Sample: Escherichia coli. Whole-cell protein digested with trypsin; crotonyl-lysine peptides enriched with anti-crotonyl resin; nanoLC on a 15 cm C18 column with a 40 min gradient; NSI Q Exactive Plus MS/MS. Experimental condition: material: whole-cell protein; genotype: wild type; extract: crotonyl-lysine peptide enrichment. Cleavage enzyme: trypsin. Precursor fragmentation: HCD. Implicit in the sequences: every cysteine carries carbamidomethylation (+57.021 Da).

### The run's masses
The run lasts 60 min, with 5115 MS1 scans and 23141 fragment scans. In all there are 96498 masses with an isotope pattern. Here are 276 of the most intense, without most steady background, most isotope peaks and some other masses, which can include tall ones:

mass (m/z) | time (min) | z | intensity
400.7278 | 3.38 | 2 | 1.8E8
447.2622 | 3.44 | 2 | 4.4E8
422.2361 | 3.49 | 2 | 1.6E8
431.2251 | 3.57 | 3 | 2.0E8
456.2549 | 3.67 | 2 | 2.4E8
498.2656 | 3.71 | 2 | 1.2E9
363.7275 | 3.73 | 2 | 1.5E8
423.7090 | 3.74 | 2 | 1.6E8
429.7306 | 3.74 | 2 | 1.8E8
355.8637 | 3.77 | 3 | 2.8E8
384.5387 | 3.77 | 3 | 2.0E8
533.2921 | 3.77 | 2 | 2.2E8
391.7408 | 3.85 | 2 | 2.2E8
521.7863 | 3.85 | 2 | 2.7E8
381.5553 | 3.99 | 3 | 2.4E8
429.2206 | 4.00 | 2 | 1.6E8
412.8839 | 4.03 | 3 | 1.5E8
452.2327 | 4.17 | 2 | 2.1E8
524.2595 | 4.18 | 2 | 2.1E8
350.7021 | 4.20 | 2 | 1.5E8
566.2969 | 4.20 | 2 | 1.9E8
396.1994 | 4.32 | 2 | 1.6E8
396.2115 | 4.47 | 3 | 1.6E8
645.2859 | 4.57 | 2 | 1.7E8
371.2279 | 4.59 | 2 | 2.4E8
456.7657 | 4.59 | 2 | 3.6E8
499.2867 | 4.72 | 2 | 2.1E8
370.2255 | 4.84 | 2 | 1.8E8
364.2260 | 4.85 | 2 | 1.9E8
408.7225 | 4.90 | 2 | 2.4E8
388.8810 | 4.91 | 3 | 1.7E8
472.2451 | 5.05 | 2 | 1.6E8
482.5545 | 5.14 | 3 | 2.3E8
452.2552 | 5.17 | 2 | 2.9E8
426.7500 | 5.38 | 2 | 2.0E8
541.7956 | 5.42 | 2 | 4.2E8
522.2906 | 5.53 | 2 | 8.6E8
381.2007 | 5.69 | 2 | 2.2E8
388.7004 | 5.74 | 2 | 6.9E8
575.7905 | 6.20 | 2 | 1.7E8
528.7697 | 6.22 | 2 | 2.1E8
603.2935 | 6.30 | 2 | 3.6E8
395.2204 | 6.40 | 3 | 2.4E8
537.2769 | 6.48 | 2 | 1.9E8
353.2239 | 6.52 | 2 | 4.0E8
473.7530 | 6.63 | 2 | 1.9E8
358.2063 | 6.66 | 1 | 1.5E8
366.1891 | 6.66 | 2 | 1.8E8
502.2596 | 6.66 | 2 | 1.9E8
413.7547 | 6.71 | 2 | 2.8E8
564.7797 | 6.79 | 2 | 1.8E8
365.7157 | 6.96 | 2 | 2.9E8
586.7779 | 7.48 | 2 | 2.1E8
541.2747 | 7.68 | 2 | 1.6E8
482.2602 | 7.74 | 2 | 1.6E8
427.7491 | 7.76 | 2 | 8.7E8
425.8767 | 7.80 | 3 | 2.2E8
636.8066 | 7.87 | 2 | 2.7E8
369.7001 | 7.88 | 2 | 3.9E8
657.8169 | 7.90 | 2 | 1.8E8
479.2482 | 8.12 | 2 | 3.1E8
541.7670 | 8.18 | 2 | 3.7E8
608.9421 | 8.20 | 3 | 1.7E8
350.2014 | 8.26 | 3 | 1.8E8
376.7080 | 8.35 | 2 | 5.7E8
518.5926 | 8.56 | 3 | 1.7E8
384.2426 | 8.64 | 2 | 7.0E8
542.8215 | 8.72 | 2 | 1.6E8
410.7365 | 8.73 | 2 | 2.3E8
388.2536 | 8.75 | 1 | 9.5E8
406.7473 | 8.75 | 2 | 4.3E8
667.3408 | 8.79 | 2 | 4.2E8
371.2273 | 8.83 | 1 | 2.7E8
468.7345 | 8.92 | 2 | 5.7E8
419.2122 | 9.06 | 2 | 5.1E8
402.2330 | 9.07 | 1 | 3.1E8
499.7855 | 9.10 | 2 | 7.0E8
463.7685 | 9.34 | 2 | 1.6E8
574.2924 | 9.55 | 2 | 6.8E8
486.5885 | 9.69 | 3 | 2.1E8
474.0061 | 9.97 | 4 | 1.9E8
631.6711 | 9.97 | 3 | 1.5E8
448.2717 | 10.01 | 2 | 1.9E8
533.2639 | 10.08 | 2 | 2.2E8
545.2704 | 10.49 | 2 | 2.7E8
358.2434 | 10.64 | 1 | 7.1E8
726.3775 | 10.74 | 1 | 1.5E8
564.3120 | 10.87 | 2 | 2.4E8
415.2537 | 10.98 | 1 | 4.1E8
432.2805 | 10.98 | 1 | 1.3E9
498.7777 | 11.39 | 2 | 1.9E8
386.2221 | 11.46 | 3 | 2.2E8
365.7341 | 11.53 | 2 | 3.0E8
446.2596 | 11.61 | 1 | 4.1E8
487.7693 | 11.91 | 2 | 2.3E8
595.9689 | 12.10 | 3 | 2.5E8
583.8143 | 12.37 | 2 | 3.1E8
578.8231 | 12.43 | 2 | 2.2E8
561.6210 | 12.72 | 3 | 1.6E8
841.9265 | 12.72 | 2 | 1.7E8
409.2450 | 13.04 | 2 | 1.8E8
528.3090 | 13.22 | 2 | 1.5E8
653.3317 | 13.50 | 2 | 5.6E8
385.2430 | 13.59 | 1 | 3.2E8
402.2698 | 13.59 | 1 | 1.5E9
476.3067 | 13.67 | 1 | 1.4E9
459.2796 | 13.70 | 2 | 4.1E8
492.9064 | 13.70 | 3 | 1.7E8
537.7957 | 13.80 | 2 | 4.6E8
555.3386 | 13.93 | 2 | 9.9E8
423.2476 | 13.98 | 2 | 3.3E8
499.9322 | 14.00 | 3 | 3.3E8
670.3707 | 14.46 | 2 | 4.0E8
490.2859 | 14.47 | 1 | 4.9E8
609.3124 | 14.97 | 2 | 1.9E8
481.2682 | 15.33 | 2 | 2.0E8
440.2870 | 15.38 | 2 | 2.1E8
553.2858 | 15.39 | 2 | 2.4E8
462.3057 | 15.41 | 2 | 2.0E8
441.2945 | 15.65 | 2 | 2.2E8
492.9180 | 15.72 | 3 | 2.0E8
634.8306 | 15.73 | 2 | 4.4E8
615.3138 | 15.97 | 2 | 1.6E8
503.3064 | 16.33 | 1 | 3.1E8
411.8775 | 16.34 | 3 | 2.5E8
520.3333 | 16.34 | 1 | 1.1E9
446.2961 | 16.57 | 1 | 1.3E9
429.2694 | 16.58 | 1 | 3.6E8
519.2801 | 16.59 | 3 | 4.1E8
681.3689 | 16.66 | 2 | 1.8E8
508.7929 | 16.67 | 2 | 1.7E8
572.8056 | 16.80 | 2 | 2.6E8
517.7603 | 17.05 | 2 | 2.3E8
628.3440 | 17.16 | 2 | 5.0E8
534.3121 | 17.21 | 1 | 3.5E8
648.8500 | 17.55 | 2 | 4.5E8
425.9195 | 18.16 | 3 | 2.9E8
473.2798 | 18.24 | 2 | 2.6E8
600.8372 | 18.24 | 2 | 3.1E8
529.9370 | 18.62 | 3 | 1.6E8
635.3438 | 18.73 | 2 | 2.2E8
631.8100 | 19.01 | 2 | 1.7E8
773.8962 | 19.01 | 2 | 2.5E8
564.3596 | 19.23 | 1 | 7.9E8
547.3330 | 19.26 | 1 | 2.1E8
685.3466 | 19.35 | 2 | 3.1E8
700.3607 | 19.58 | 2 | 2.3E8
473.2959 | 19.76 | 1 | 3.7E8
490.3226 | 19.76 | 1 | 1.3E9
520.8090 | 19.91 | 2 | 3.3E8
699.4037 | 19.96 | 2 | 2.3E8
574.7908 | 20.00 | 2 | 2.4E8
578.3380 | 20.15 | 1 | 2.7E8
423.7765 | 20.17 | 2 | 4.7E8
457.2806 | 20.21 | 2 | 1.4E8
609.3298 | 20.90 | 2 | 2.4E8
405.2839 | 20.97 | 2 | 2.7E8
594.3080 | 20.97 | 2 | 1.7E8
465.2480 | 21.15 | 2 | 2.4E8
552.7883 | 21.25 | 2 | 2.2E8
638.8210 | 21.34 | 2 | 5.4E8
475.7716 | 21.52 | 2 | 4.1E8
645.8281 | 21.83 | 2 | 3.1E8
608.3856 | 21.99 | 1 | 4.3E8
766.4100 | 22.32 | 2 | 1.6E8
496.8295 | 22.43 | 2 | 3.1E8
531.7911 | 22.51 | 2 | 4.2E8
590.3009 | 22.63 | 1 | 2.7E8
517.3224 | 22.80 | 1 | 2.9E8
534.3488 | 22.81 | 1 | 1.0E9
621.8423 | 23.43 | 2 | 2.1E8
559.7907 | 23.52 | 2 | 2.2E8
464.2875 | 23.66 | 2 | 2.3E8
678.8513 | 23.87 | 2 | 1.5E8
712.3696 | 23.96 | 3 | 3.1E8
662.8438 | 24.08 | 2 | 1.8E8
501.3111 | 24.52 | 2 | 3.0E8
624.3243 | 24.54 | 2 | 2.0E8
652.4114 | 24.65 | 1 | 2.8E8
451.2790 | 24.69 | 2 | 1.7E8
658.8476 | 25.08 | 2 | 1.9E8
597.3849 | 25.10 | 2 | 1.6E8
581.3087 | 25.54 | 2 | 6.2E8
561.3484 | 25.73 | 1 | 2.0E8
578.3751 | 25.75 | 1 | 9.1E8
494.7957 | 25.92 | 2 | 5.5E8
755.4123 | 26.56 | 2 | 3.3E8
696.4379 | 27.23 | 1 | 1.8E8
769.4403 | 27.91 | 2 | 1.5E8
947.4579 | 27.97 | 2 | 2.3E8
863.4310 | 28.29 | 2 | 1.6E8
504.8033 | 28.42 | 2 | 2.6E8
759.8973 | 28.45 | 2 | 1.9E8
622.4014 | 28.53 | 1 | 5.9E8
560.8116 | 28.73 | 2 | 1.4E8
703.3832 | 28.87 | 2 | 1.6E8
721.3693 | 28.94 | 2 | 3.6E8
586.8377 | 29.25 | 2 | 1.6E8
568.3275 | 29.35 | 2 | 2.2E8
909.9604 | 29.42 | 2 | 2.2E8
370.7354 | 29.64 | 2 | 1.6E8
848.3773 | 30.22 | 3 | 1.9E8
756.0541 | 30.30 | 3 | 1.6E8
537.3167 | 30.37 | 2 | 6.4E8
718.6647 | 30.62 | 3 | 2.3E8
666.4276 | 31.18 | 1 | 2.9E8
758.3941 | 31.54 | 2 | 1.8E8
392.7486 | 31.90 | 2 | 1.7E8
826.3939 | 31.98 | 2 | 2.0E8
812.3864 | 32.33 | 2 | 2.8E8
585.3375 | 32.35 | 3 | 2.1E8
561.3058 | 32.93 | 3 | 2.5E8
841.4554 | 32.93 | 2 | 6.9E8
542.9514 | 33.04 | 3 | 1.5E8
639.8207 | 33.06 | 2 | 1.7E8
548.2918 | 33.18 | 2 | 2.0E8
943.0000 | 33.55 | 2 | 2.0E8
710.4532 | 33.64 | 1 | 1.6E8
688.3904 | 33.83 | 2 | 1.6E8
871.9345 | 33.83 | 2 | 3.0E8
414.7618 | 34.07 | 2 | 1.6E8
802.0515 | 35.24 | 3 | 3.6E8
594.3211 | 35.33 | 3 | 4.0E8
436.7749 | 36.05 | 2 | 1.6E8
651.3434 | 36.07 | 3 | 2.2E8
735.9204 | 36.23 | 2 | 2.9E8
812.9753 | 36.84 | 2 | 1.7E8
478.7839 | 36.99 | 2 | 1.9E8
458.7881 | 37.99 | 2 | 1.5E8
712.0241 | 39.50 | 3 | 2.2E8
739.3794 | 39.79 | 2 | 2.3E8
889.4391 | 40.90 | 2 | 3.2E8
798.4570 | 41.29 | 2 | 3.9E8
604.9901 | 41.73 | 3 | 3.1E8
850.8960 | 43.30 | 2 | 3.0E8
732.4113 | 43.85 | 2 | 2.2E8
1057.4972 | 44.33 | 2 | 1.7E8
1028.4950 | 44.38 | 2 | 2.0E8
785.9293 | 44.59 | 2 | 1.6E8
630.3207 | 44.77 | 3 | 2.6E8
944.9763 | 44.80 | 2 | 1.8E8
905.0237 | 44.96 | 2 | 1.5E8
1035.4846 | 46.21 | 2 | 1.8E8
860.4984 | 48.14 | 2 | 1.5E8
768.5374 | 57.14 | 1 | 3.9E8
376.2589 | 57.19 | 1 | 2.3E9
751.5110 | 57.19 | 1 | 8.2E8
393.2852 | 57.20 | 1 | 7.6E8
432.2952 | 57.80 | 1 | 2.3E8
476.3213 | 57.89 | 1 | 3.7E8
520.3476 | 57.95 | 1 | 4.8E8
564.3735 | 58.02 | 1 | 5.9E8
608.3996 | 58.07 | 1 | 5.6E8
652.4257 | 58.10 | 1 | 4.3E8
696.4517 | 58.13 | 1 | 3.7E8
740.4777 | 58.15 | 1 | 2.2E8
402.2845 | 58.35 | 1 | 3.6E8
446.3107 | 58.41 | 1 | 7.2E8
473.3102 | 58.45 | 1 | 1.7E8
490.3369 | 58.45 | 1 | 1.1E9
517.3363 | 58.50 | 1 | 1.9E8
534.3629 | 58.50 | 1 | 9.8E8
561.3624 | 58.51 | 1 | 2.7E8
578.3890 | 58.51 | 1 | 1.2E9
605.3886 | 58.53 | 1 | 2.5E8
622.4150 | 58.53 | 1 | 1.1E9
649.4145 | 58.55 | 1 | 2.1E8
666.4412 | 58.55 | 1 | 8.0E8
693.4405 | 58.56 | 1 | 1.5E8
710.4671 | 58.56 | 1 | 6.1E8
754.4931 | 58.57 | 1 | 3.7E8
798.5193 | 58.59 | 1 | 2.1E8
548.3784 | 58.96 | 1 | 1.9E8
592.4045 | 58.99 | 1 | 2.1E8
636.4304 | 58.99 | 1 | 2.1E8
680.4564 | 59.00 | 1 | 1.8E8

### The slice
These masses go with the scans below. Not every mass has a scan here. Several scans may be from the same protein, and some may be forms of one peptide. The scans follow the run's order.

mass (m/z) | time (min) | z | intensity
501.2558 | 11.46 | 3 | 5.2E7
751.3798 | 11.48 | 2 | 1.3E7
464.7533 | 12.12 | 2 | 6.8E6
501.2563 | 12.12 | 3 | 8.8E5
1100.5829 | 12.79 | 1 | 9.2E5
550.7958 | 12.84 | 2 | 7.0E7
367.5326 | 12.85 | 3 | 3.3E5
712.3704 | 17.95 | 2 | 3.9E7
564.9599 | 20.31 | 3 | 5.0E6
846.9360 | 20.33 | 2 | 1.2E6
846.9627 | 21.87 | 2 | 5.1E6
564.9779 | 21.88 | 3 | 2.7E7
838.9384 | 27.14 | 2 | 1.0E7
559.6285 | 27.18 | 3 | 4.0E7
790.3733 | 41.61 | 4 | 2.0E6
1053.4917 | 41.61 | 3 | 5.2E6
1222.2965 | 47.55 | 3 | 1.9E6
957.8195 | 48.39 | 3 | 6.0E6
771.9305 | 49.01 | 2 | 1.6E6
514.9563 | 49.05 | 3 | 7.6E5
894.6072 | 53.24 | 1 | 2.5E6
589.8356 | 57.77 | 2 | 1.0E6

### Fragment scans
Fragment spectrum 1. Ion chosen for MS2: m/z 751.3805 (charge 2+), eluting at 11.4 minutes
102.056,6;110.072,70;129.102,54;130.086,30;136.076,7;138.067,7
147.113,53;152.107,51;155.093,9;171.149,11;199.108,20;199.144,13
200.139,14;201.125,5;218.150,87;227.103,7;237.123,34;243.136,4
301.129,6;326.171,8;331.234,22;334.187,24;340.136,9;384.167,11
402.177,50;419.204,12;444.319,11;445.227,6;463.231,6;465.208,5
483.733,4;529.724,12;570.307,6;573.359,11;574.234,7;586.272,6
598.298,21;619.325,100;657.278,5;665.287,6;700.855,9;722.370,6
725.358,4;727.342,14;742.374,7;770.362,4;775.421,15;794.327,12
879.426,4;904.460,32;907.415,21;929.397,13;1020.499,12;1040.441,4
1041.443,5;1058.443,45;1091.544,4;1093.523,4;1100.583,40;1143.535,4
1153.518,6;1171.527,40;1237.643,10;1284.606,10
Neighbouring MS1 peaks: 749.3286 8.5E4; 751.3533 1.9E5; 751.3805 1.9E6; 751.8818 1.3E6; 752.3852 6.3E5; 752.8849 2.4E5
Ion assignments:
619.325  y10(2+)
218.150  y2
110.072  Imm-H
129.102  y1-18
147.113  y1
402.177  b3
1058.443  b8
1171.527  b9
1100.583  y9
237.123  a2
904.460  y8
130.086  y1-17
334.187  internal HK[+68.0262]
331.234  y3
598.298  b4
775.421  y7
200.139  y2-18
727.342  b5
929.397  b7
529.724  b8(2+)
444.319  y4
573.359  y5
384.167  b3-18
1284.606  b10
1237.643  y10
700.855  y11(2+)
326.171  internal K[+68.0262]E
136.076  Imm-Y
742.374  precursor-18(2+)
301.129  internal YH
1153.518  b9-18
463.231  internal HK[+68.0262]E
570.307  a4
102.056  Imm-E
586.272  b9(2+)
1041.443  b8-18 iso1
201.125  y2-17
465.208  b7(2+)
1040.441  b8-18
1143.535  a9
243.136  internal EL
Putative IDs:
1. TYHK[+68.0262]ESDELIAK [0.99]
From: Triosephosphate isomerase (tpiA, P0A860)

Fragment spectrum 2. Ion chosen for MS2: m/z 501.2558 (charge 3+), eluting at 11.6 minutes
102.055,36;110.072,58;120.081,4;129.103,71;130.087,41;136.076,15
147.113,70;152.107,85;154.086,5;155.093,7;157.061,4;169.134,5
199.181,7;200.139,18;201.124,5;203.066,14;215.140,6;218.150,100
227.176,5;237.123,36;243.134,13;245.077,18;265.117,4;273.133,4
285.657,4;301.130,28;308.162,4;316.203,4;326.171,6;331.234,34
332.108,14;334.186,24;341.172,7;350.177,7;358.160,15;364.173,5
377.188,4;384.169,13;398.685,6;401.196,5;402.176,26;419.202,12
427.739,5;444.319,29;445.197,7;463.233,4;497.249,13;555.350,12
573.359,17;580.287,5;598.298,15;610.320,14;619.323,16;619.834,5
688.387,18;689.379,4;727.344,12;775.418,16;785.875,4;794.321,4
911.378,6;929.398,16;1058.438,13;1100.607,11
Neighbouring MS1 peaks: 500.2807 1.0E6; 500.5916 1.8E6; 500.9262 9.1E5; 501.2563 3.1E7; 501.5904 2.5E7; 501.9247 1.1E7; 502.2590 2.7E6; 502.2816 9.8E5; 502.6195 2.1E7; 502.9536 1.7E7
Same neutral mass as scan 1, in a different charge state and at about the same time. The peaks in common include scan 1's b8, y1, y2, y3, y4, y5, y7 and y10(2+).
Ion assignments:
218.150  y2
129.103  y1-18
147.113  y1
110.072  Imm-H
130.087  y1-17
237.123  a2
102.055  Imm-E
331.234  y3
444.319  y4
301.130  internal YH
402.176  b3
334.186  internal HK[+68.0262]
245.077  internal DE
200.139  y2-18
688.387  y6
573.359  y5
775.418  y7
929.398  b7
619.323  y10(2+)
598.298  b4
136.076  Imm-Y
358.160  internal DEL
332.108  internal ESD
610.320  y10-18(2+)
203.066  internal SD
497.249  internal YHK[+68.0262]
384.169  b3-18
1058.438  b8
243.134  internal EL
727.344  b5
555.350  y5-18
199.181  internal LI-28
911.378  b7-18
215.140  internal EL-28
398.685  b6-18(2+)
326.171  internal K[+68.0262]E
364.173  b5(2+)
227.176  internal LI
580.287  b4-18
201.124  y2-17
265.117  b2
273.133  internal YH-28
308.162  internal K[+68.0262]E-18
Putative IDs:
1. TYHK[+68.0262]ESDELIAK [0.99]
From: Triosephosphate isomerase (tpiA, P0A860)

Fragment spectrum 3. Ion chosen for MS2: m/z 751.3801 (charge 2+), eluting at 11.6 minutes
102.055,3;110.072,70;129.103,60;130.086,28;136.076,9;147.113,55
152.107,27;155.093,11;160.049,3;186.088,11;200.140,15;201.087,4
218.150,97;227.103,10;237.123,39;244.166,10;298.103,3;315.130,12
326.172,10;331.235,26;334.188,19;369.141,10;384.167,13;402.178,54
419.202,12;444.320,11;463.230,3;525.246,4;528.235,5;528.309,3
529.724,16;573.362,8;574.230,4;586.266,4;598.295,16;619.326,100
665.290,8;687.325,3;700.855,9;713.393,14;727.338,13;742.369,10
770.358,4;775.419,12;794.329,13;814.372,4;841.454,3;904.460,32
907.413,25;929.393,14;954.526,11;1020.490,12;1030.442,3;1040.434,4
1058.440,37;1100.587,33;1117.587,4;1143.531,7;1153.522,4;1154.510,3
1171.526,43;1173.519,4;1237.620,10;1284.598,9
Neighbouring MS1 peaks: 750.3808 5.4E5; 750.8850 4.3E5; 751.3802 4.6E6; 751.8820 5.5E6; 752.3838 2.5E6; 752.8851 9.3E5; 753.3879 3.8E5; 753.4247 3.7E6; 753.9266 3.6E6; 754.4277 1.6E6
Same neutral mass as scan 2, in a different charge state and at about the same time. The peaks in common include scan 2's b8, y1, y2, y3, y4, y5, y7 and y10(2+).
Ion assignments:
619.326  y10(2+)
218.150  y2
110.072  Imm-H
129.103  y1-18
147.113  y1
402.178  b3
1171.526  b9
237.123  a2
1058.440  b8
1100.587  y9
904.460  y8
130.086  y1-17
331.235  y3
334.188  internal HK[+68.0262]
529.724  b8(2+)
598.295  b4
200.140  y2-18
929.393  b7
384.167  b3-18
727.338  b5
775.419  y7
444.320  y4
742.369  precursor-18(2+)
326.172  internal K[+68.0262]E
136.076  Imm-Y
700.855  y11(2+)
1284.598  b10
573.362  y5
1143.531  a9
814.372  b6
1153.522  b9-18
1040.434  b8-18
586.266  b9(2+)
1154.510  b9-17
1030.442  a8
102.055  Imm-E
463.230  internal HK[+68.0262]E
Putative IDs:
1. TYHK[+68.0262]ESDELIAK [0.99]
From: Triosephosphate isomerase (tpiA, P0A860)

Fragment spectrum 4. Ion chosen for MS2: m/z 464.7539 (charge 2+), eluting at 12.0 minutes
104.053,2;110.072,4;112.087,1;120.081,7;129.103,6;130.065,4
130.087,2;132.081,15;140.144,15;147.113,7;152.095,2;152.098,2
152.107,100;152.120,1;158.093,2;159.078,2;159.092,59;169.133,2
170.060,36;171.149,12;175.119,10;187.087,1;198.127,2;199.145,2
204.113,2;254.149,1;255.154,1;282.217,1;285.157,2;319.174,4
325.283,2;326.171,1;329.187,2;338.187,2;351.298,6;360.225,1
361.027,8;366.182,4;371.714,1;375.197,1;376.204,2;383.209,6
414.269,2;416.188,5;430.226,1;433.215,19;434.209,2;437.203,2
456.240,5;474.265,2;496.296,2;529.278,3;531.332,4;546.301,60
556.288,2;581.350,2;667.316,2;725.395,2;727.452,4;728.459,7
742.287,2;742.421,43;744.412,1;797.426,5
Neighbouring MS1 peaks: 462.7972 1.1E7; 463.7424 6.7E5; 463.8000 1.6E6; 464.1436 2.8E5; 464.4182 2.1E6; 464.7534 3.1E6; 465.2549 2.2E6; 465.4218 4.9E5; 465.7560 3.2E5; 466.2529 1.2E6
Ion assignments:
546.301  y5
159.092  Imm-W
742.421  y6
433.215  y4
175.119  y1
383.209  b2
416.188  y4-17
456.240  precursor-17(2+)
319.174  y3
366.182  b2-17
529.278  y5-17
725.395  y6-17
496.296  b3
285.157  internal LNG
158.093  y1-17
112.087  Imm-R-17
371.714  y6(2+)
Putative IDs:
1. WK[+68.0262]LNGSR [0.90]
From: Triosephosphate isomerase (tpiA, P0A860)

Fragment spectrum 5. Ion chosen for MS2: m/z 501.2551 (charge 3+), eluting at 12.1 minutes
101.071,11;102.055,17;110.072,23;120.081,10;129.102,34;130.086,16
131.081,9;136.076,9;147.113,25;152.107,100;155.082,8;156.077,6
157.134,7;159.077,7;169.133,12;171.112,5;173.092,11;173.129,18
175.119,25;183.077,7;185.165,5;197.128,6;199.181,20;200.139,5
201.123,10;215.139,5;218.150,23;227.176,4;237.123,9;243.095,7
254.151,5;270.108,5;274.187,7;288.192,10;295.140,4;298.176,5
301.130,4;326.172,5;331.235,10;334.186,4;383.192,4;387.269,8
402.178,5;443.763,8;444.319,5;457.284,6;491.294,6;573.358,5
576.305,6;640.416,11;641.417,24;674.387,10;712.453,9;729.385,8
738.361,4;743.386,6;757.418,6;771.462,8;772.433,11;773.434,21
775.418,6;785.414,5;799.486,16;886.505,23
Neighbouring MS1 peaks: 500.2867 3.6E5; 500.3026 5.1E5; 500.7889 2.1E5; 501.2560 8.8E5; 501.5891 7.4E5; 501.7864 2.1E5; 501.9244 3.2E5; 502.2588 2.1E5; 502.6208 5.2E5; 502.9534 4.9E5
The same precursor as scan 2. Shared peaks include that scan's b3, y1, y2, y3, y4, y5 and y7.
Ion assignments:
129.102  y1-18
147.113  y1
110.072  Imm-H
218.150  y2
102.055  Imm-E
130.086  y1-17
201.123  y2-17
331.235  y3
136.076  Imm-Y
237.123  a2
757.418  y7-18
775.418  y7
444.319  y4
402.178  b3
573.358  y5
200.139  y2-18
Putative IDs:
1. TYHK[+68.0262]ESDELIAK [0.99]
From: Triosephosphate isomerase (tpiA, P0A860)

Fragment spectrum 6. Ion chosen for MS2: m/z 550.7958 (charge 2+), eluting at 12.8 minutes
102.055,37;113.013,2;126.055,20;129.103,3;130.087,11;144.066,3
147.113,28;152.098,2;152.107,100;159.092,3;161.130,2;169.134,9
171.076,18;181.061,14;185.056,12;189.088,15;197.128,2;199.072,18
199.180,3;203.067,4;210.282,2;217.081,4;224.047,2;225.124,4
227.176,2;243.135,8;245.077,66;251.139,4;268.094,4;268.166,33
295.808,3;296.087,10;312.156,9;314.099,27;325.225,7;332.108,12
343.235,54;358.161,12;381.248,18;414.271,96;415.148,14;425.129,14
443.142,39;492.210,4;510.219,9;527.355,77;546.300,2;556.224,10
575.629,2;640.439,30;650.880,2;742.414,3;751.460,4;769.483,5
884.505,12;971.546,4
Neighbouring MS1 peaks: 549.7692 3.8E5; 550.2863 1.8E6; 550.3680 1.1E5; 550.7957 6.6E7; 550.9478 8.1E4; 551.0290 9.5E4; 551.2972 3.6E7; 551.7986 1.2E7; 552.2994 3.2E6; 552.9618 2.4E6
Ion assignments:
414.271  y3
527.355  y4
245.077  internal DE
343.235  y2
443.142  b4-18
102.055  a1
268.166  internal AK[+68.0262]
640.439  y5
147.113  y1
314.099  b3-18
381.248  internal IAK[+68.0262]
199.072  b2-18
189.088  a2
358.161  internal DEL
884.505  y7
185.056  internal SD-18
332.108  b3
130.087  y1-17
556.224  b5-18
243.135  internal EL
325.225  y2-18
769.483  y6
225.124  internal EL-18
203.067  internal SD
217.081  b2
971.546  y8
199.180  internal LI-28
129.103  y1-18
227.176  internal LI
Putative IDs:
1. ESDELIAK[+68.0262]K [0.99]
From: Triosephosphate isomerase (tpiA, P0A860)

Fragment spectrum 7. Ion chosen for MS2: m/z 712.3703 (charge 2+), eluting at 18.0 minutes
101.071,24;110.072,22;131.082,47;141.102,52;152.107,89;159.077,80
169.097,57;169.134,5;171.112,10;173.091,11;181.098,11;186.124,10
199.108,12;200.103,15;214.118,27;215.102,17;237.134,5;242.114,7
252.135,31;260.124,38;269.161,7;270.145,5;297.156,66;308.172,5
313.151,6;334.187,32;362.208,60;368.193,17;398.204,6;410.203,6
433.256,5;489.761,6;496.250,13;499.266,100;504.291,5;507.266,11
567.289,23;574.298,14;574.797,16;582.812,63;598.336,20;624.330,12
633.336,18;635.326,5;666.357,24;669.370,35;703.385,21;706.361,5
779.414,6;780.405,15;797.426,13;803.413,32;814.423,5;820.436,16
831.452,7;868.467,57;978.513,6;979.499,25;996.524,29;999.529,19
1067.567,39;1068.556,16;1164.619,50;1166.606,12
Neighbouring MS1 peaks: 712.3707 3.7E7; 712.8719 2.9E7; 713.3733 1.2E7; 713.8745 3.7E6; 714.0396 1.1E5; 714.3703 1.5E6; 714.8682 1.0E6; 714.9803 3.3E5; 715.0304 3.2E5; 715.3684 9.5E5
Ion assignments:
499.266  y3
159.077  b2
297.156  internal PAQ
582.812  y10(2+)
362.208  y2
868.467  y7
169.097  internal PA
141.102  internal PA-28
1164.619  y10
131.082  a2
1067.567  y9
260.124  b3
669.370  y5
334.187  internal HK[+68.0262]
252.135  internal ATP-18
996.524  y8
979.499  y8-17
101.071  Imm-Q
567.289  internal PAQAQA
110.072  Imm-H
598.336  y4
633.336  y11(2+)
368.193  internal PAQA
574.797  y10-17(2+) iso1
200.103  internal AQ
780.405  y6-17
574.298  y10-17(2+)
797.426  y6
496.250  internal PAQAQ
199.108  internal TP
624.330  y11-18(2+)
173.091  internal AT
181.098  internal TP-18
171.112  internal AV
242.114  b3-18
410.203  b5-18
398.204  internal TPAQ
270.145  internal ATP
433.256  internal VHK[+68.0262]
237.134  internal VH
504.291  internal AVHK[+68.0262]
308.172  internal AVH
Putative IDs:
1. SATPAQAQAVHK[+68.0262]F [0.90]
From: Triosephosphate isomerase (tpiA, P0A860)

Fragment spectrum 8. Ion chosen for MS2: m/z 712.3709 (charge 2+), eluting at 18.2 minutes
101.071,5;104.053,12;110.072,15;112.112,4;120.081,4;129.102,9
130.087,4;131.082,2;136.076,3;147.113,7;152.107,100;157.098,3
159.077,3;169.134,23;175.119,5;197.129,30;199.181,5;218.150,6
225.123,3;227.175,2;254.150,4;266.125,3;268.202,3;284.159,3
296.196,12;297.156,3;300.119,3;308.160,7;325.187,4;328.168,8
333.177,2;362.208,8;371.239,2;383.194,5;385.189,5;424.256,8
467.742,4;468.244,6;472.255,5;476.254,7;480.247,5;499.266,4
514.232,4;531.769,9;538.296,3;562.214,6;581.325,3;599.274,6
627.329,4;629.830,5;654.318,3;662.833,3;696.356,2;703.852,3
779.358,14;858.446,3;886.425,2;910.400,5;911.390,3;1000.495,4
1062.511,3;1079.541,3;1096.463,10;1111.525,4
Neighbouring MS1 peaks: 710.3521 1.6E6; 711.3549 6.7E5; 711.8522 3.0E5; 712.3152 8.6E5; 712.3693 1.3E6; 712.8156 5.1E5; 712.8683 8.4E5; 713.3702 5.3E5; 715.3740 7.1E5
Ion assignments: none
Putative IDs: not identified

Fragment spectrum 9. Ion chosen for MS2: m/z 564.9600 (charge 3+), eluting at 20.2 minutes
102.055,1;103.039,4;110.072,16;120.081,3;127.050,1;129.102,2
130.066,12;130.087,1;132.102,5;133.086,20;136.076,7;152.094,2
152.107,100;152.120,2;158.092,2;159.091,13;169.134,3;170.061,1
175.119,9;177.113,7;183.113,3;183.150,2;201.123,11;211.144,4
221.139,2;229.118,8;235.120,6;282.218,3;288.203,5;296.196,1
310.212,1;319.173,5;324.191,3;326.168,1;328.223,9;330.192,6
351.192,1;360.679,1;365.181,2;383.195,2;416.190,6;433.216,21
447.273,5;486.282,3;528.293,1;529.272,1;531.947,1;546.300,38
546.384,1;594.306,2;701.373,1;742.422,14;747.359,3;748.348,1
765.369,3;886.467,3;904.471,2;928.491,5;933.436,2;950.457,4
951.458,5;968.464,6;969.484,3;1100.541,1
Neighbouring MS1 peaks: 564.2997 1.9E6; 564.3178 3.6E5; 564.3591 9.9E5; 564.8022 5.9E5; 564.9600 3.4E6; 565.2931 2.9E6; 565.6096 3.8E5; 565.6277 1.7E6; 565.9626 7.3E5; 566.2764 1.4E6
Against scan 4, the neutral mass is about 764.36 Da heavier. The peaks in common include that scan's y1, y3, y4, y5 and y6.
Ion assignments:
546.300  y5
433.216  y4
110.072  Imm-H
742.422  y6
159.091  Imm-W
175.119  y1
330.192  b3-18
416.190  y4-17
235.120  b2
447.273  b4
951.458  b8
319.173  y3
928.491  y7
211.144  internal PL
765.369  b7
282.218  internal K[+68.0262]L-28
747.359  b7-18
158.092  y1-17
933.436  b8-18
594.306  b5
183.150  internal PL-28
383.195  b7(2+)
529.272  y5-17
701.373  b7-64
326.168  b6(2+)
528.293  y5-18
310.212  internal K[+68.0262]L
748.348  b7-17
Putative IDs:
1. HPLVM[+15.9949]GNWK[+68.0262]LNGSR [0.99]
From: Triosephosphate isomerase (tpiA, P0A860)

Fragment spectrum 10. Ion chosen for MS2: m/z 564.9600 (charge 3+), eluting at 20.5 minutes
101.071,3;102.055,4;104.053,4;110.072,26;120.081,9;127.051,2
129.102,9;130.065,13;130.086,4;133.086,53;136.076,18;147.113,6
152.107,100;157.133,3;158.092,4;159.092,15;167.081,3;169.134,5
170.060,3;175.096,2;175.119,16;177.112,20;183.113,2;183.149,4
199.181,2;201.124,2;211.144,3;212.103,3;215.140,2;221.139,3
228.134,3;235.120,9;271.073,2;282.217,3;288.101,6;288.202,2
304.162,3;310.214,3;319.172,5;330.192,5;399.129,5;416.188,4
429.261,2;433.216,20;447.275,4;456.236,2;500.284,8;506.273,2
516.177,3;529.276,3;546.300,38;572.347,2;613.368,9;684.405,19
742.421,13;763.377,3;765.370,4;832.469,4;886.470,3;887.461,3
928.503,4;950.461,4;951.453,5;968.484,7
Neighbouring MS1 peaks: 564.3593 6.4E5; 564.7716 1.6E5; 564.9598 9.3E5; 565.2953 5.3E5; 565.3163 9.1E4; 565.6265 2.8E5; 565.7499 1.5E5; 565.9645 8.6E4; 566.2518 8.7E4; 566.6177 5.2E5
The same precursor as scan 9 and at about the same time. Shared peaks include scan 9's b7, b8, y1, y3, y4, y5, y6 and y7.
Ion assignments:
546.300  y5
110.072  Imm-H
433.216  y4
175.119  y1
159.092  Imm-W
742.421  y6
235.120  b2
319.172  y3
951.453  b8
330.192  b3-18
104.053  Imm-M
928.503  y7
447.275  b4
416.188  y4-17
158.092  y1-17
765.370  b7
310.214  internal PLV
529.276  y5-17
456.236  y7-17(2+)
429.261  b4-18
Putative IDs:
1. HPLVM[+15.9949]GNWK[+68.0262]LNGSR [0.99]
From: Triosephosphate isomerase (tpiA, P0A860)

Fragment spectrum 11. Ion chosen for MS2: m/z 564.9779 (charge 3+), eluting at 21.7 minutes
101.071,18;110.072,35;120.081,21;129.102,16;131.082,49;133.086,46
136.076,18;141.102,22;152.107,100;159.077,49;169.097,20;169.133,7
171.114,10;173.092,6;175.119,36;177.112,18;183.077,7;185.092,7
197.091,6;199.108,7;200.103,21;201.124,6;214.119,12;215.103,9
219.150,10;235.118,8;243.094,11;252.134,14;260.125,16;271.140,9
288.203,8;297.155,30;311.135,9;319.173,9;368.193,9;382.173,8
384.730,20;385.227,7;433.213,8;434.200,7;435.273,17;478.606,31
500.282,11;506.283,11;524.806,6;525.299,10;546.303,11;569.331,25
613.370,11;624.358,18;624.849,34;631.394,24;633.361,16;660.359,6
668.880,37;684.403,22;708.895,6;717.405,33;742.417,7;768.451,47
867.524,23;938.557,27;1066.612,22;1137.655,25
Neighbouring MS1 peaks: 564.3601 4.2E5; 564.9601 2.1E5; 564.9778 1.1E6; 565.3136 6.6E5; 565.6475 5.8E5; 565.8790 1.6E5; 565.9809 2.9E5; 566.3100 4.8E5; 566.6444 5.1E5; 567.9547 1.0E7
Against scan 7, the neutral mass is about 269.19 Da heavier. Recurring here: scan 7's b2 and b3. Moved by the same mass: that scan's y2 to 631.394 (y4 here), y3 to 768.451 (y5 here), y4 to 867.524 (y6 here), y5 to 938.557 (y7 here), y6 to 1066.612 (y8 here).
Ion assignments:
131.082  a2
159.077  b2
768.451  y5
668.880  y11(2+)
175.119  y1
110.072  Imm-H
624.849  y10-17(2+)
717.405  y12(2+)
478.606  y12(3+)
297.155  internal PAQ
938.557  y7
1137.655  y9
569.331  y9(2+)
631.394  y4
867.524  y6
141.102  internal PA-28
1066.612  y8
120.081  Imm-F
200.103  internal AQ
169.097  internal PA
384.730  y5(2+)
101.071  Imm-Q
435.273  y3
633.361  y10(2+)
260.125  b3
525.299  y8-17(2+)
171.114  internal AV
368.193  internal PAQA
271.140  internal AQA
288.203  y2
199.108  internal TP
173.092  internal AT
708.895  y12-17(2+)
Putative IDs:
1. SATPAQAQAVHK[+68.0262]FIR [0.99]
From: Triosephosphate isomerase (tpiA, P0A860)

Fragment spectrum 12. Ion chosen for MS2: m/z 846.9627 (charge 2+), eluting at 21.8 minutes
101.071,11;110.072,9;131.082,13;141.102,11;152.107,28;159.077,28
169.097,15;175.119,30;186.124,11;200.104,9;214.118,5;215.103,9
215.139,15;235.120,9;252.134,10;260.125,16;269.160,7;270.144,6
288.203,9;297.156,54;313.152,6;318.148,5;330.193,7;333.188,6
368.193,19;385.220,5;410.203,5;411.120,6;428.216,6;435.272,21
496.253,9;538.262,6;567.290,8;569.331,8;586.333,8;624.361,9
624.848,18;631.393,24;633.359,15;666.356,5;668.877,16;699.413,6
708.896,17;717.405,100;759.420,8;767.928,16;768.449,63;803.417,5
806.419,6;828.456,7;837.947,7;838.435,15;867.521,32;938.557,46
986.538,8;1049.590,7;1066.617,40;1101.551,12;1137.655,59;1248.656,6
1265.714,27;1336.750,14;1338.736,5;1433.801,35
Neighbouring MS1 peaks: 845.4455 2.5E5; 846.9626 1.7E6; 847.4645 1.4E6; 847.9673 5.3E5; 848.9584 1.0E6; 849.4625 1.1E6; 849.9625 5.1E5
The same neutral mass as scan 11, in a different charge state and at about the same time. Recurring here: that scan's y6, y7, y8, y9, y9(2+), y10(2+), y11(2+) and y12(2+).
Ion assignments:
717.405  y12(2+)
768.449  y5
1137.655  y9
297.156  internal PAQ
938.557  y7
1066.617  y8
1433.801  y12
867.521  y6
175.119  y1
159.077  b2
1265.714  y10
631.393  y4
435.272  y3
368.193  internal PAQA
624.848  y10-17(2+)
708.896  y12-17(2+)
767.928  y13(2+)
668.877  y11(2+)
260.125  b3
169.097  internal PA
633.359  y10(2+)
1336.750  y11
131.082  a2
101.071  Imm-Q
141.102  internal PA-28
252.134  internal ATP-18
200.104  internal AQ
288.203  y2
110.072  Imm-H
496.253  internal PAQAQ
567.290  internal PAQAQA
569.331  y9(2+)
759.420  y13-17(2+)
1049.590  y8-17
428.216  b5
270.144  internal ATP
538.262  b6-18
410.203  b5-18
Putative IDs:
1. SATPAQAQAVHK[+68.0262]FIR [0.99]
From: Triosephosphate isomerase (tpiA, P0A860)

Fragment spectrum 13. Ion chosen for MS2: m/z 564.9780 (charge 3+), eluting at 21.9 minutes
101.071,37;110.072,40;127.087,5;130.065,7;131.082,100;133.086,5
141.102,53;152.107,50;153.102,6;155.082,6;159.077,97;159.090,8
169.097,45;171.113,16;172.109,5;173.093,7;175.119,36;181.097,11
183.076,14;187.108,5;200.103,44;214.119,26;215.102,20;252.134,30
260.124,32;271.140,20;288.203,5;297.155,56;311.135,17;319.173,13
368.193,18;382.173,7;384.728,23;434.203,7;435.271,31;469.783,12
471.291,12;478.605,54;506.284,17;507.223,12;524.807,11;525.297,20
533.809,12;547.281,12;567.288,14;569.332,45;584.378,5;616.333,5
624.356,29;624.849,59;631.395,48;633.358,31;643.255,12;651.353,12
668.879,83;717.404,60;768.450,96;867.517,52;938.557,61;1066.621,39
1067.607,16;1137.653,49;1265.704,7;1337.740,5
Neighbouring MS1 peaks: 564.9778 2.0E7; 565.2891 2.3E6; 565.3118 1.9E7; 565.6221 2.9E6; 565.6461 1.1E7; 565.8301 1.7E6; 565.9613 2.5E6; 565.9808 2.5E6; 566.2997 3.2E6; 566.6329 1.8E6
Same precursor as scan 11 and at about the same time. The peaks in common include that scan's y7, y8, y9, y9(2+), y10(2+), y11(2+), y12(2+) and y12(3+).
Ion assignments:
131.082  a2
159.077  b2
768.450  y5
668.879  y11(2+)
938.557  y7
717.404  y12(2+)
624.849  y10-17(2+)
297.155  internal PAQ
478.605  y12(3+)
141.102  internal PA-28
867.517  y6
1137.653  y9
631.395  y4
169.097  internal PA
569.332  y9(2+)
200.103  internal AQ
110.072  Imm-H
1066.621  y8
101.071  Imm-Q
175.119  y1
260.124  b3
633.358  y10(2+)
435.271  y3
384.728  y5(2+)
271.140  internal AQA
525.297  y8-17(2+)
368.193  internal PAQA
171.113  internal AV
567.288  internal PAQAQA
469.783  y7(2+)
533.809  y8(2+)
173.093  internal AT
1265.704  y10
155.082  internal AT-18
288.203  y2
172.109  internal AQ-28
Putative IDs:
1. SATPAQAQAVHK[+68.0262]FIR [0.99]
From: Triosephosphate isomerase (tpiA, P0A860)

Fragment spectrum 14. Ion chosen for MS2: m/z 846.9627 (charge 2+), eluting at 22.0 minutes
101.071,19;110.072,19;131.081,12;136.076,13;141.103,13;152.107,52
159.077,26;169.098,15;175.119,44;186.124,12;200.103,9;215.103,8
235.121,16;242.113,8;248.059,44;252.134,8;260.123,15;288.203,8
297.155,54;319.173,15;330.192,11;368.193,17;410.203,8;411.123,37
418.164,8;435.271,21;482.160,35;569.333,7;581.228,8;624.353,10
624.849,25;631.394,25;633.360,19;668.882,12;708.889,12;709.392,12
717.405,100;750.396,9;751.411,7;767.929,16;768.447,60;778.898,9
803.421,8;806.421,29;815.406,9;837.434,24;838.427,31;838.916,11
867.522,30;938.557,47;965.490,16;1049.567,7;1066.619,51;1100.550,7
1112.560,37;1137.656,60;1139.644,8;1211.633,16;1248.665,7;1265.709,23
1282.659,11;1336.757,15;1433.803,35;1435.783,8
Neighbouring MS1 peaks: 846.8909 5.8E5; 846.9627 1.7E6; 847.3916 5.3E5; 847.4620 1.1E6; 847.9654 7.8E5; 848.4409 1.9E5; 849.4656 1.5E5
Same precursor as scan 12 and at about the same time. The peaks in common include that scan's y9(2+), y10, y10(2+), y11, y11(2+), y12, y12(2+) and y13(2+).
Ion assignments:
717.405  y12(2+)
768.447  y5
1137.656  y9
297.155  internal PAQ
1066.619  y8
938.557  y7
175.119  y1
1433.803  y12
867.522  y6
159.077  b2
624.849  y10-17(2+)
631.394  y4
1265.709  y10
435.271  y3
110.072  Imm-H
633.360  y10(2+)
101.071  Imm-Q
368.193  internal PAQA
767.929  y13(2+)
260.123  b3
1336.757  y11
169.098  internal PA
141.103  internal PA-28
668.882  y11(2+)
709.392  y12-17(2+) iso1
131.081  a2
708.889  y12-17(2+)
200.103  internal AQ
288.203  y2
410.203  b5-18
242.113  b3-18
569.333  y9(2+)
Putative IDs:
1. SATPAQAQAVHK[+68.0262]FIR [0.99]
From: Triosephosphate isomerase (tpiA, P0A860)

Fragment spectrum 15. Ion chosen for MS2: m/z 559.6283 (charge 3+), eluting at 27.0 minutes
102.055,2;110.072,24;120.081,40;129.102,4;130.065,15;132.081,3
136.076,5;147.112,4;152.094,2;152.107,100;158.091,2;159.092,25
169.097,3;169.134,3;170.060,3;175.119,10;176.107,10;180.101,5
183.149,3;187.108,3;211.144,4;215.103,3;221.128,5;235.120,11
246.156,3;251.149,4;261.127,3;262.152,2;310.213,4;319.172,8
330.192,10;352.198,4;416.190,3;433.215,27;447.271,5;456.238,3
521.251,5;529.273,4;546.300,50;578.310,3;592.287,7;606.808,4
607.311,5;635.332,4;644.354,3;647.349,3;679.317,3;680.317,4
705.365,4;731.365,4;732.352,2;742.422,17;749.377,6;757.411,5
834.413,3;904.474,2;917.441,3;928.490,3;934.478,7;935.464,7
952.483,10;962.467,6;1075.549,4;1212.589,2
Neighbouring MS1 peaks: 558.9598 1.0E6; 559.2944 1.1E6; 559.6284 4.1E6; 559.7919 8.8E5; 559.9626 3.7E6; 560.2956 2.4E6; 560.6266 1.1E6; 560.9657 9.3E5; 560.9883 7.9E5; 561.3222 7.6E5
Compared with scan 9, this peptide measures about 16.00 Da lighter. Recurring here: that scan's b2, b4, y1, y3, y4, y5, y6 and y7. Moved by the same mass: that scan's b5 to 578.310, b7 to 749.377, b8 to 935.464.
Ion assignments:
546.300  y5
433.215  y4
159.092  Imm-W
110.072  Imm-H
742.422  y6
235.120  b2
175.119  y1
330.192  b3-18
319.172  y3
935.464  b8
749.377  b7
447.271  b4
607.311  y10-18(2+) iso1
635.332  b6
310.213  internal K[+68.0262]L
211.144  internal PL
731.365  b7-18
606.808  y10-18(2+)
529.273  y5-17
416.190  y4-17
917.441  b8-18
578.310  b5
928.490  y7
456.238  y7-17(2+)
183.149  internal PL-28
262.152  y2
1212.589  y10-18
732.352  b7-17
158.091  y1-17
Putative IDs:
1. HPLVMGNWK[+68.0262]LNGSR [0.99]
From: Triosephosphate isomerase (tpiA, P0A860)

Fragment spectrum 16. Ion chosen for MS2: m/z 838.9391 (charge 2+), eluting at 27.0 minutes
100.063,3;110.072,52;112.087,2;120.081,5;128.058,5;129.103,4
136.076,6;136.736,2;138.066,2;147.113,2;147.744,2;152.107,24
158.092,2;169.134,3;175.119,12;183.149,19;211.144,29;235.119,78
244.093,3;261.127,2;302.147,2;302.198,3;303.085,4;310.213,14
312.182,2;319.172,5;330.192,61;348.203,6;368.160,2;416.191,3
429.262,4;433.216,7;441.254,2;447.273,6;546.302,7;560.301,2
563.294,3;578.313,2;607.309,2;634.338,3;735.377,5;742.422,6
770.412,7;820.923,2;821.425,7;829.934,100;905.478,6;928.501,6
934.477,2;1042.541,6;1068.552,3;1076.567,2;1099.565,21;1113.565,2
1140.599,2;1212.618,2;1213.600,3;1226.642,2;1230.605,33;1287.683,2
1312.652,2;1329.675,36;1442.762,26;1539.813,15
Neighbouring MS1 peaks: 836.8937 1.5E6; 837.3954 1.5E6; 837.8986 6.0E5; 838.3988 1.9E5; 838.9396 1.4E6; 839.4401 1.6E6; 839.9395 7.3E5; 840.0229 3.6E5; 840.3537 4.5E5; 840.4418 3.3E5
The same neutral mass as scan 15, at another charge and at about the same time. Shared peaks include that scan's b4, b5, y1, y3, y4, y5, y6 and y7.
Ion assignments:
829.934  precursor-18(2+)
235.119  b2
330.192  b3-18
110.072  Imm-H
1329.675  y11
1230.605  y10
211.144  internal PL
1442.762  y12
1099.565  y9
183.149  internal PL-28
1539.813  y13
310.213  internal K[+68.0262]L
175.119  y1
433.216  y4
770.412  y13(2+)
546.302  y5
928.501  y7
348.203  b3
742.422  y6
447.273  b4
1042.541  y8
319.172  y3
429.262  b4-18
416.191  y4-17
578.313  b5
1113.565  b9-18
158.092  y1-17
441.254  internal PLVM
112.087  Imm-R-17
302.147  y3-17
560.301  b5-18
1226.642  b10-18
1312.652  y11-17
Putative IDs:
1. HPLVMGNWK[+68.0262]LNGSR [0.99]
From: Triosephosphate isomerase (tpiA, P0A860)

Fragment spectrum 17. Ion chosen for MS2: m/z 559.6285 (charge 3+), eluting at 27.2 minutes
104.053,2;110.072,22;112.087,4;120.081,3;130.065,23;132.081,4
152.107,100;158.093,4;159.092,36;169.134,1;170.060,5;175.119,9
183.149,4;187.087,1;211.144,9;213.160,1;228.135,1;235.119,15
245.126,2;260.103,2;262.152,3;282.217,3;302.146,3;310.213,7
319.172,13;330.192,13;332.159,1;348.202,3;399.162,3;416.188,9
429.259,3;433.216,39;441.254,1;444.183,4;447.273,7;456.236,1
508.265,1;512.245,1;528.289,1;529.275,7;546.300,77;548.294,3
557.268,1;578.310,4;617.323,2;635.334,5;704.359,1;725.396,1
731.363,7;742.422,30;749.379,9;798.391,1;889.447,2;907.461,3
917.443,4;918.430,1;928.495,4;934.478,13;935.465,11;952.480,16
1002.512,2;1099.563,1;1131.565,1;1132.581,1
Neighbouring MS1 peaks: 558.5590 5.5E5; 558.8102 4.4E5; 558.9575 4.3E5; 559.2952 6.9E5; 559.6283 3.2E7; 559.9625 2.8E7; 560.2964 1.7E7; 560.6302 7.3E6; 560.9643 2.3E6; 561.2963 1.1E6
The same neutral mass as scan 16, at another charge and at about the same time. Shared peaks include scan 16's b5, y1, y3, y4, y5, y6, y7 and y9.
Ion assignments:
546.300  y5
433.216  y4
159.092  Imm-W
742.422  y6
110.072  Imm-H
235.119  b2
319.172  y3
330.192  b3-18
935.465  b8
175.119  y1
749.379  b7
211.144  internal PL
416.188  y4-17
731.363  b7-18
529.275  y5-17
447.273  b4
310.213  internal K[+68.0262]L
635.334  b6
183.149  internal PL-28
158.093  y1-17
917.443  b8-18
928.495  y7
578.310  b5
112.087  Imm-R-17
282.217  internal K[+68.0262]L-28
429.259  b4-18
302.146  y3-17
348.202  b3
907.461  a8
262.152  y2
617.323  b6-18
104.053  Imm-M
245.126  y2-17
725.396  y6-17
441.254  internal PLVM
528.289  y5-18
918.430  b8-17
456.236  y7-17(2+)
1099.563  y9
213.160  internal LV
228.135  internal LN
1131.565  b9
Putative IDs:
1. HPLVMGNWK[+68.0262]LNGSR [0.99]
From: Triosephosphate isomerase (tpiA, P0A860)

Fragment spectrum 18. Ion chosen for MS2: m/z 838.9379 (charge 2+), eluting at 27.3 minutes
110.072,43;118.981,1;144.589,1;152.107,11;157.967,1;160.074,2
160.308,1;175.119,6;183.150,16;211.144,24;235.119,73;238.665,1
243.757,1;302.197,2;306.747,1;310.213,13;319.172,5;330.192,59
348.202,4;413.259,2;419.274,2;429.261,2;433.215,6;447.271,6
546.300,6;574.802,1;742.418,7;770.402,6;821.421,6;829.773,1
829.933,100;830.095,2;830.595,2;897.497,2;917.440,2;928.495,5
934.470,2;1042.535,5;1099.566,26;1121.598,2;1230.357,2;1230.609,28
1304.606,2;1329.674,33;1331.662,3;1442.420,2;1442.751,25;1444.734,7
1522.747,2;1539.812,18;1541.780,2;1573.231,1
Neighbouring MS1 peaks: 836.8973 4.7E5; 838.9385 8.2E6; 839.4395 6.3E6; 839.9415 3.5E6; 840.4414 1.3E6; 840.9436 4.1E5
The same neutral mass as scan 15, in a different charge state and at about the same time. Shared peaks include scan 15's b2, b4, y1, y3, y4, y5, y6 and y7.
Ion assignments:
829.933  precursor-18(2+)
235.119  b2
330.192  b3-18
110.072  Imm-H
1329.674  y11
1230.609  y10
1099.566  y9
1442.751  y12
211.144  internal PL
1539.812  y13
183.150  internal PL-28
310.213  internal K[+68.0262]L
742.418  y6
546.300  y5
770.402  y13(2+)
433.215  y4
175.119  y1
447.271  b4
1042.535  y8
928.495  y7
319.172  y3
348.202  b3
917.440  b8-18
429.261  b4-18
419.274  a4
Putative IDs:
1. HPLVMGNWK[+68.0262]LNGSR [0.99]
From: Triosephosphate isomerase (tpiA, P0A860)

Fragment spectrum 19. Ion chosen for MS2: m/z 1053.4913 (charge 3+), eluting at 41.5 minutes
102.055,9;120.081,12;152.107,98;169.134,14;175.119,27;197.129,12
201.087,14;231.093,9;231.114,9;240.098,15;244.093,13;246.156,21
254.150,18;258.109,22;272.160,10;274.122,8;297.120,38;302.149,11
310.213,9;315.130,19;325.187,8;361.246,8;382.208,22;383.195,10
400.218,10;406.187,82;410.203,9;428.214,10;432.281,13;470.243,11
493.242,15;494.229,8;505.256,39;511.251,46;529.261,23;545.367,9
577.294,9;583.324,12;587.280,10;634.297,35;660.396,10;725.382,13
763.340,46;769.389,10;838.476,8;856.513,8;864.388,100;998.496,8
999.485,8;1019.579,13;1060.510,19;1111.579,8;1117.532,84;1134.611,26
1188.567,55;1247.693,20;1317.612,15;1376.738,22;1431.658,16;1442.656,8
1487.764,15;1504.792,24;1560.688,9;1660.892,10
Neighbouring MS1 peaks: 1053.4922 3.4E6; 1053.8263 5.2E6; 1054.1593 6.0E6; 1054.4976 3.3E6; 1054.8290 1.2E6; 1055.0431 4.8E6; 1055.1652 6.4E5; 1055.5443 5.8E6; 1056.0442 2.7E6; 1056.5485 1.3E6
Ion assignments:
864.388  y7
1117.532  y9
406.187  y3
1188.567  y10
763.340  y6
511.251  b5-18
505.256  y4
297.120  b3-18
634.297  y5
175.119  y1
529.261  b5
258.109  b2
246.156  y2
1060.510  y8
315.130  b3
254.150  internal GK[+68.0262]
1431.658  y12
1317.612  y11
240.098  b2-18
201.087  internal EA
169.134  internal PV-28
244.093  internal EN
725.382  b7
197.129  internal PV
583.324  internal PVLCI
470.243  internal PVLC
400.218  a4
428.214  b4
272.160  internal GLT
310.213  internal PVL
1560.688  y13
102.055  a1
410.203  b4-18
274.122  internal LC
998.496  b9
325.187  internal AGK[+68.0262]
1111.579  b10
Putative IDs:
1. EQGLTPVLCIGETEAENEAGK[+68.0262]TEEVCAR [0.99]
From: Triosephosphate isomerase (tpiA, P0A860)

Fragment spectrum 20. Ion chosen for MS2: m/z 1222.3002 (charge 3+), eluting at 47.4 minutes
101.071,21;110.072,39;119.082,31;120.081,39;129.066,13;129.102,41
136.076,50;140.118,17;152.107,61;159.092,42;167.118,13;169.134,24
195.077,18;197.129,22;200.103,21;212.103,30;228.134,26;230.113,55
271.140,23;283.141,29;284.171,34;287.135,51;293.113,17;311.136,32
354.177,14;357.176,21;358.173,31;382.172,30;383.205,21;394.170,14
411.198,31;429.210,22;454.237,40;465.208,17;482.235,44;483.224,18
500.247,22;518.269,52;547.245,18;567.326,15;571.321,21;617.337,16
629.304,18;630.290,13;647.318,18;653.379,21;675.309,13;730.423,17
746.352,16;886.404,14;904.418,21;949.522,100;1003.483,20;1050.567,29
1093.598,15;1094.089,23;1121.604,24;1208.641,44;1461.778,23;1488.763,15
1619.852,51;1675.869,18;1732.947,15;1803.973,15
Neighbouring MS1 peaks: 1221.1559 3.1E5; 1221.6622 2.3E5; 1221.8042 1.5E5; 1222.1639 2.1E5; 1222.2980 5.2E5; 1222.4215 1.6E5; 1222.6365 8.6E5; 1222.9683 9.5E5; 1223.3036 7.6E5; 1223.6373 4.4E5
Ion assignments:
949.522  y9
230.113  b2
1619.852  y16
287.135  b3
136.076  Imm-Y
482.235  b6-18
1208.641  y12
159.092  Imm-W
129.102  y1-18
120.081  Imm-F
110.072  Imm-H
284.171  y2
358.173  b4
411.198  b5-18
212.103  b2-18
1050.567  y10
228.134  internal GAV
169.134  internal PV-28
1121.604  y11
1461.778  y14
271.140  internal AQA
429.210  b5
500.247  b6
197.129  internal PV
904.418  b10
357.176  internal EGAV
653.379  y6
101.071  Imm-Q
200.103  internal AQ
383.205  internal PVW
1003.483  b11
647.318  b7
483.224  b6-17
629.304  b7-18
293.113  internal YE
1803.973  y18
567.326  internal PVWAI
1093.598  y21(2+)
1732.947  y17
886.404  b10-18
129.066  internal GA
630.290  b7-17
Putative IDs:
1. TQGAAAFEGAVIAYEPVWAIGTGK[+68.0262]SATPAQAQAVHK [0.99]
From: Triosephosphate isomerase (tpiA, P0A860)

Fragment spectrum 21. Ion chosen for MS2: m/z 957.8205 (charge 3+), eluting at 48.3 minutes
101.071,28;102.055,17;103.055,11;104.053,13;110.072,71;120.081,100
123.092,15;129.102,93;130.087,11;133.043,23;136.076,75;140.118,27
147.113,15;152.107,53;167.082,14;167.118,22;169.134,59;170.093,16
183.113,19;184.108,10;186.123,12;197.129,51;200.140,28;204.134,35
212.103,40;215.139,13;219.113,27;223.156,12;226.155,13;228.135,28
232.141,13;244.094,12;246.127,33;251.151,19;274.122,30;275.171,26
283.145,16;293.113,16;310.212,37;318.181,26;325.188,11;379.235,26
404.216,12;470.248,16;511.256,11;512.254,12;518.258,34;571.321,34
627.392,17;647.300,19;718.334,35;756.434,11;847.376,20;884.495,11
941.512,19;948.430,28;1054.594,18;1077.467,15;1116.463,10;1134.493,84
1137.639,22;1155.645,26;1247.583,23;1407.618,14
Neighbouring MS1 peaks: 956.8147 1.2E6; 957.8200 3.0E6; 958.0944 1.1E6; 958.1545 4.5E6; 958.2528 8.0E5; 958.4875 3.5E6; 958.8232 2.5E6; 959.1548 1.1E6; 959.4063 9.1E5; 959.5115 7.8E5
Ion assignments:
120.081  Imm-F
129.102  y1-18
1134.493  y11
310.212  internal PVL
718.334  y7
204.134  y2
518.258  y5
101.071  Imm-Q
948.430  y9
219.113  b2
318.181  b3
275.171  y3
1155.645  b10
133.043  Imm-C(cam)
1247.583  y12
1137.639  b10-18
847.376  y8
647.300  y6
941.512  b8
1054.594  b9
102.055  Imm-E
627.392  b5
147.113  y1
1077.467  y10
1407.618  y13
186.123  y2-18
404.216  y4
756.434  b6
884.495  b7
511.256  internal K[+68.0262]EQG
130.087  y1-17
Putative IDs:
1. FAVLK[+68.0262]EQGLTPVLCIGETEAENEAGK [0.99]
From: Triosephosphate isomerase (tpiA, P0A860)

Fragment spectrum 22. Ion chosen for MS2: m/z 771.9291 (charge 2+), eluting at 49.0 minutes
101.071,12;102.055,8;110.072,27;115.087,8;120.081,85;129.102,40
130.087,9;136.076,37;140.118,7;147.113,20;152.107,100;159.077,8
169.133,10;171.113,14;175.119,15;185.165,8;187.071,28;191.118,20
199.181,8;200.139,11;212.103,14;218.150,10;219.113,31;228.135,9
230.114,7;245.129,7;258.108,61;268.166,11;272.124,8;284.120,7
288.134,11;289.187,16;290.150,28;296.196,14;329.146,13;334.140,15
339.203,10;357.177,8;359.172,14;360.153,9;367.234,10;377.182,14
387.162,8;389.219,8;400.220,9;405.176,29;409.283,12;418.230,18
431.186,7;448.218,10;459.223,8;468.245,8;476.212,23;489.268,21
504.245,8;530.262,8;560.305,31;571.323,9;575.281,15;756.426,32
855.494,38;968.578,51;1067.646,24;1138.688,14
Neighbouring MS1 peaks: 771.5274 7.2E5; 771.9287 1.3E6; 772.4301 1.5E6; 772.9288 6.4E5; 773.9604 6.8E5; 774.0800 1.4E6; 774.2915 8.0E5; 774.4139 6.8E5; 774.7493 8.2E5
Ion assignments:
120.081  Imm-F
258.108  b3
968.578  y9
129.102  y1-18
855.494  y8
756.426  y7
560.305  y6
219.113  internal AF
405.176  b4
187.071  b2
290.150  internal AFA
1067.646  y10
476.212  b5
489.268  y5
191.118  internal AF-28
147.113  y1
418.230  y4
289.187  y3
575.281  b6
334.140  internal DAF
1138.688  y11
296.196  internal VK[+68.0262]
377.182  a4
171.113  internal AV
409.283  internal IVK[+68.0262]
268.166  internal K[+68.0262]A
200.139  y2-18
218.150  y2
339.203  internal K[+68.0262]AA
448.218  a5
367.234  internal VK[+68.0262]A
400.220  y4-18
130.087  y1-17
272.124  internal AAE
387.162  b4-18
389.219  internal AFAV
468.245  internal K[+68.0262]AAE
159.077  a2
102.055  Imm-E
230.114  a3
Putative IDs:
1. ADAFAVIVK[+68.0262]AAEAAK [0.99]
From: Triosephosphate isomerase (tpiA, P0A860)

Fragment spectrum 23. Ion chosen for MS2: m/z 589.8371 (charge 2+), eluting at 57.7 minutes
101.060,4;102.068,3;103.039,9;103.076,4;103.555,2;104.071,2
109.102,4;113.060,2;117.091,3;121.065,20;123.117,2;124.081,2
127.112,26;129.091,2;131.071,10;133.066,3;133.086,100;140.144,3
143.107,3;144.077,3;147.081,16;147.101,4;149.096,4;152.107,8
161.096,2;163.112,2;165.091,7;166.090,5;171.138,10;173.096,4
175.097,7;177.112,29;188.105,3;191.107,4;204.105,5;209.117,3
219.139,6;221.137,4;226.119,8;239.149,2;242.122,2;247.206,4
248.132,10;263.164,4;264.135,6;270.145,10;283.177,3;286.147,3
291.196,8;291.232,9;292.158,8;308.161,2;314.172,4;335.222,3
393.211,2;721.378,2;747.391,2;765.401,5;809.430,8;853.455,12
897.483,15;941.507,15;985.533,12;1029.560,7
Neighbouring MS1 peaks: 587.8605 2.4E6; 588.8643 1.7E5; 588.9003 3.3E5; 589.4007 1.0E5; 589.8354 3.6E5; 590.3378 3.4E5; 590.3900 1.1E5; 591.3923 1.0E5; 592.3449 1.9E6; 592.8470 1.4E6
Ion assignments: none
Putative IDs: none found

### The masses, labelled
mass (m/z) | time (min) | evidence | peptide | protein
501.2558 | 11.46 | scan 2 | TYHK[+68.0262]ESDELIAK | tpiA
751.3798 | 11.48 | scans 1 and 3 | TYHK[+68.0262]ESDELIAK | tpiA
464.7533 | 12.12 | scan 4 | WK[+68.0262]LNGSR | tpiA
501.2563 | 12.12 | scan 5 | TYHK[+68.0262]ESDELIAK | tpiA
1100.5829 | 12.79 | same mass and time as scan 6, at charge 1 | ESDELIAK[+68.0262]K | tpiA
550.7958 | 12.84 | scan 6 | ESDELIAK[+68.0262]K | tpiA
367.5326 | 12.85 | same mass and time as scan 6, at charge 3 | ESDELIAK[+68.0262]K | tpiA
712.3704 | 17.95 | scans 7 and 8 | SATPAQAQAVHK[+68.0262]F | tpiA
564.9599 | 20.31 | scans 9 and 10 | HPLVM[+15.9949]GNWK[+68.0262]LNGSR | tpiA
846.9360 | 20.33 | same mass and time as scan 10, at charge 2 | HPLVM[+15.9949]GNWK[+68.0262]LNGSR | tpiA
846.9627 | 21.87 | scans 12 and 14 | SATPAQAQAVHK[+68.0262]FIR | tpiA
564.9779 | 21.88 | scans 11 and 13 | SATPAQAQAVHK[+68.0262]FIR | tpiA
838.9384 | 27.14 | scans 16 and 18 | HPLVMGNWK[+68.0262]LNGSR | tpiA
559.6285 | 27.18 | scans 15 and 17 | HPLVMGNWK[+68.0262]LNGSR | tpiA
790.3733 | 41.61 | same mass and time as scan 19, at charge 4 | EQGLTPVLCIGETEAENEAGK[+68.0262]TEEVCAR | tpiA
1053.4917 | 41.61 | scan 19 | EQGLTPVLCIGETEAENEAGK[+68.0262]TEEVCAR | tpiA
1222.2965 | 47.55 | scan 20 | TQGAAAFEGAVIAYEPVWAIGTGK[+68.0262]SATPAQAQAVHK | tpiA
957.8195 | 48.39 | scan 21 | FAVLK[+68.0262]EQGLTPVLCIGETEAENEAGK | tpiA
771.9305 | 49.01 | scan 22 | ADAFAVIVK[+68.0262]AAEAAK | tpiA
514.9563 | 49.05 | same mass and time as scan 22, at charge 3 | ADAFAVIVK[+68.0262]AAEAAK | tpiA
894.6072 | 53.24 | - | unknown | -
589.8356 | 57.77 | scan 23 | unknown | -

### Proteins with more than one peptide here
- Scans 1, 2, 3, 4, 5, 6, 7, 9, 10, 11, 12, 13, 14, 15, 16, 17, 18, 19, 20, 21 and 22: 10 peptides of Triosephosphate isomerase (tpiA, P0A860). These scans cover residues 3-16, 100-145, 153-191 and 239-253 of its 255 residues.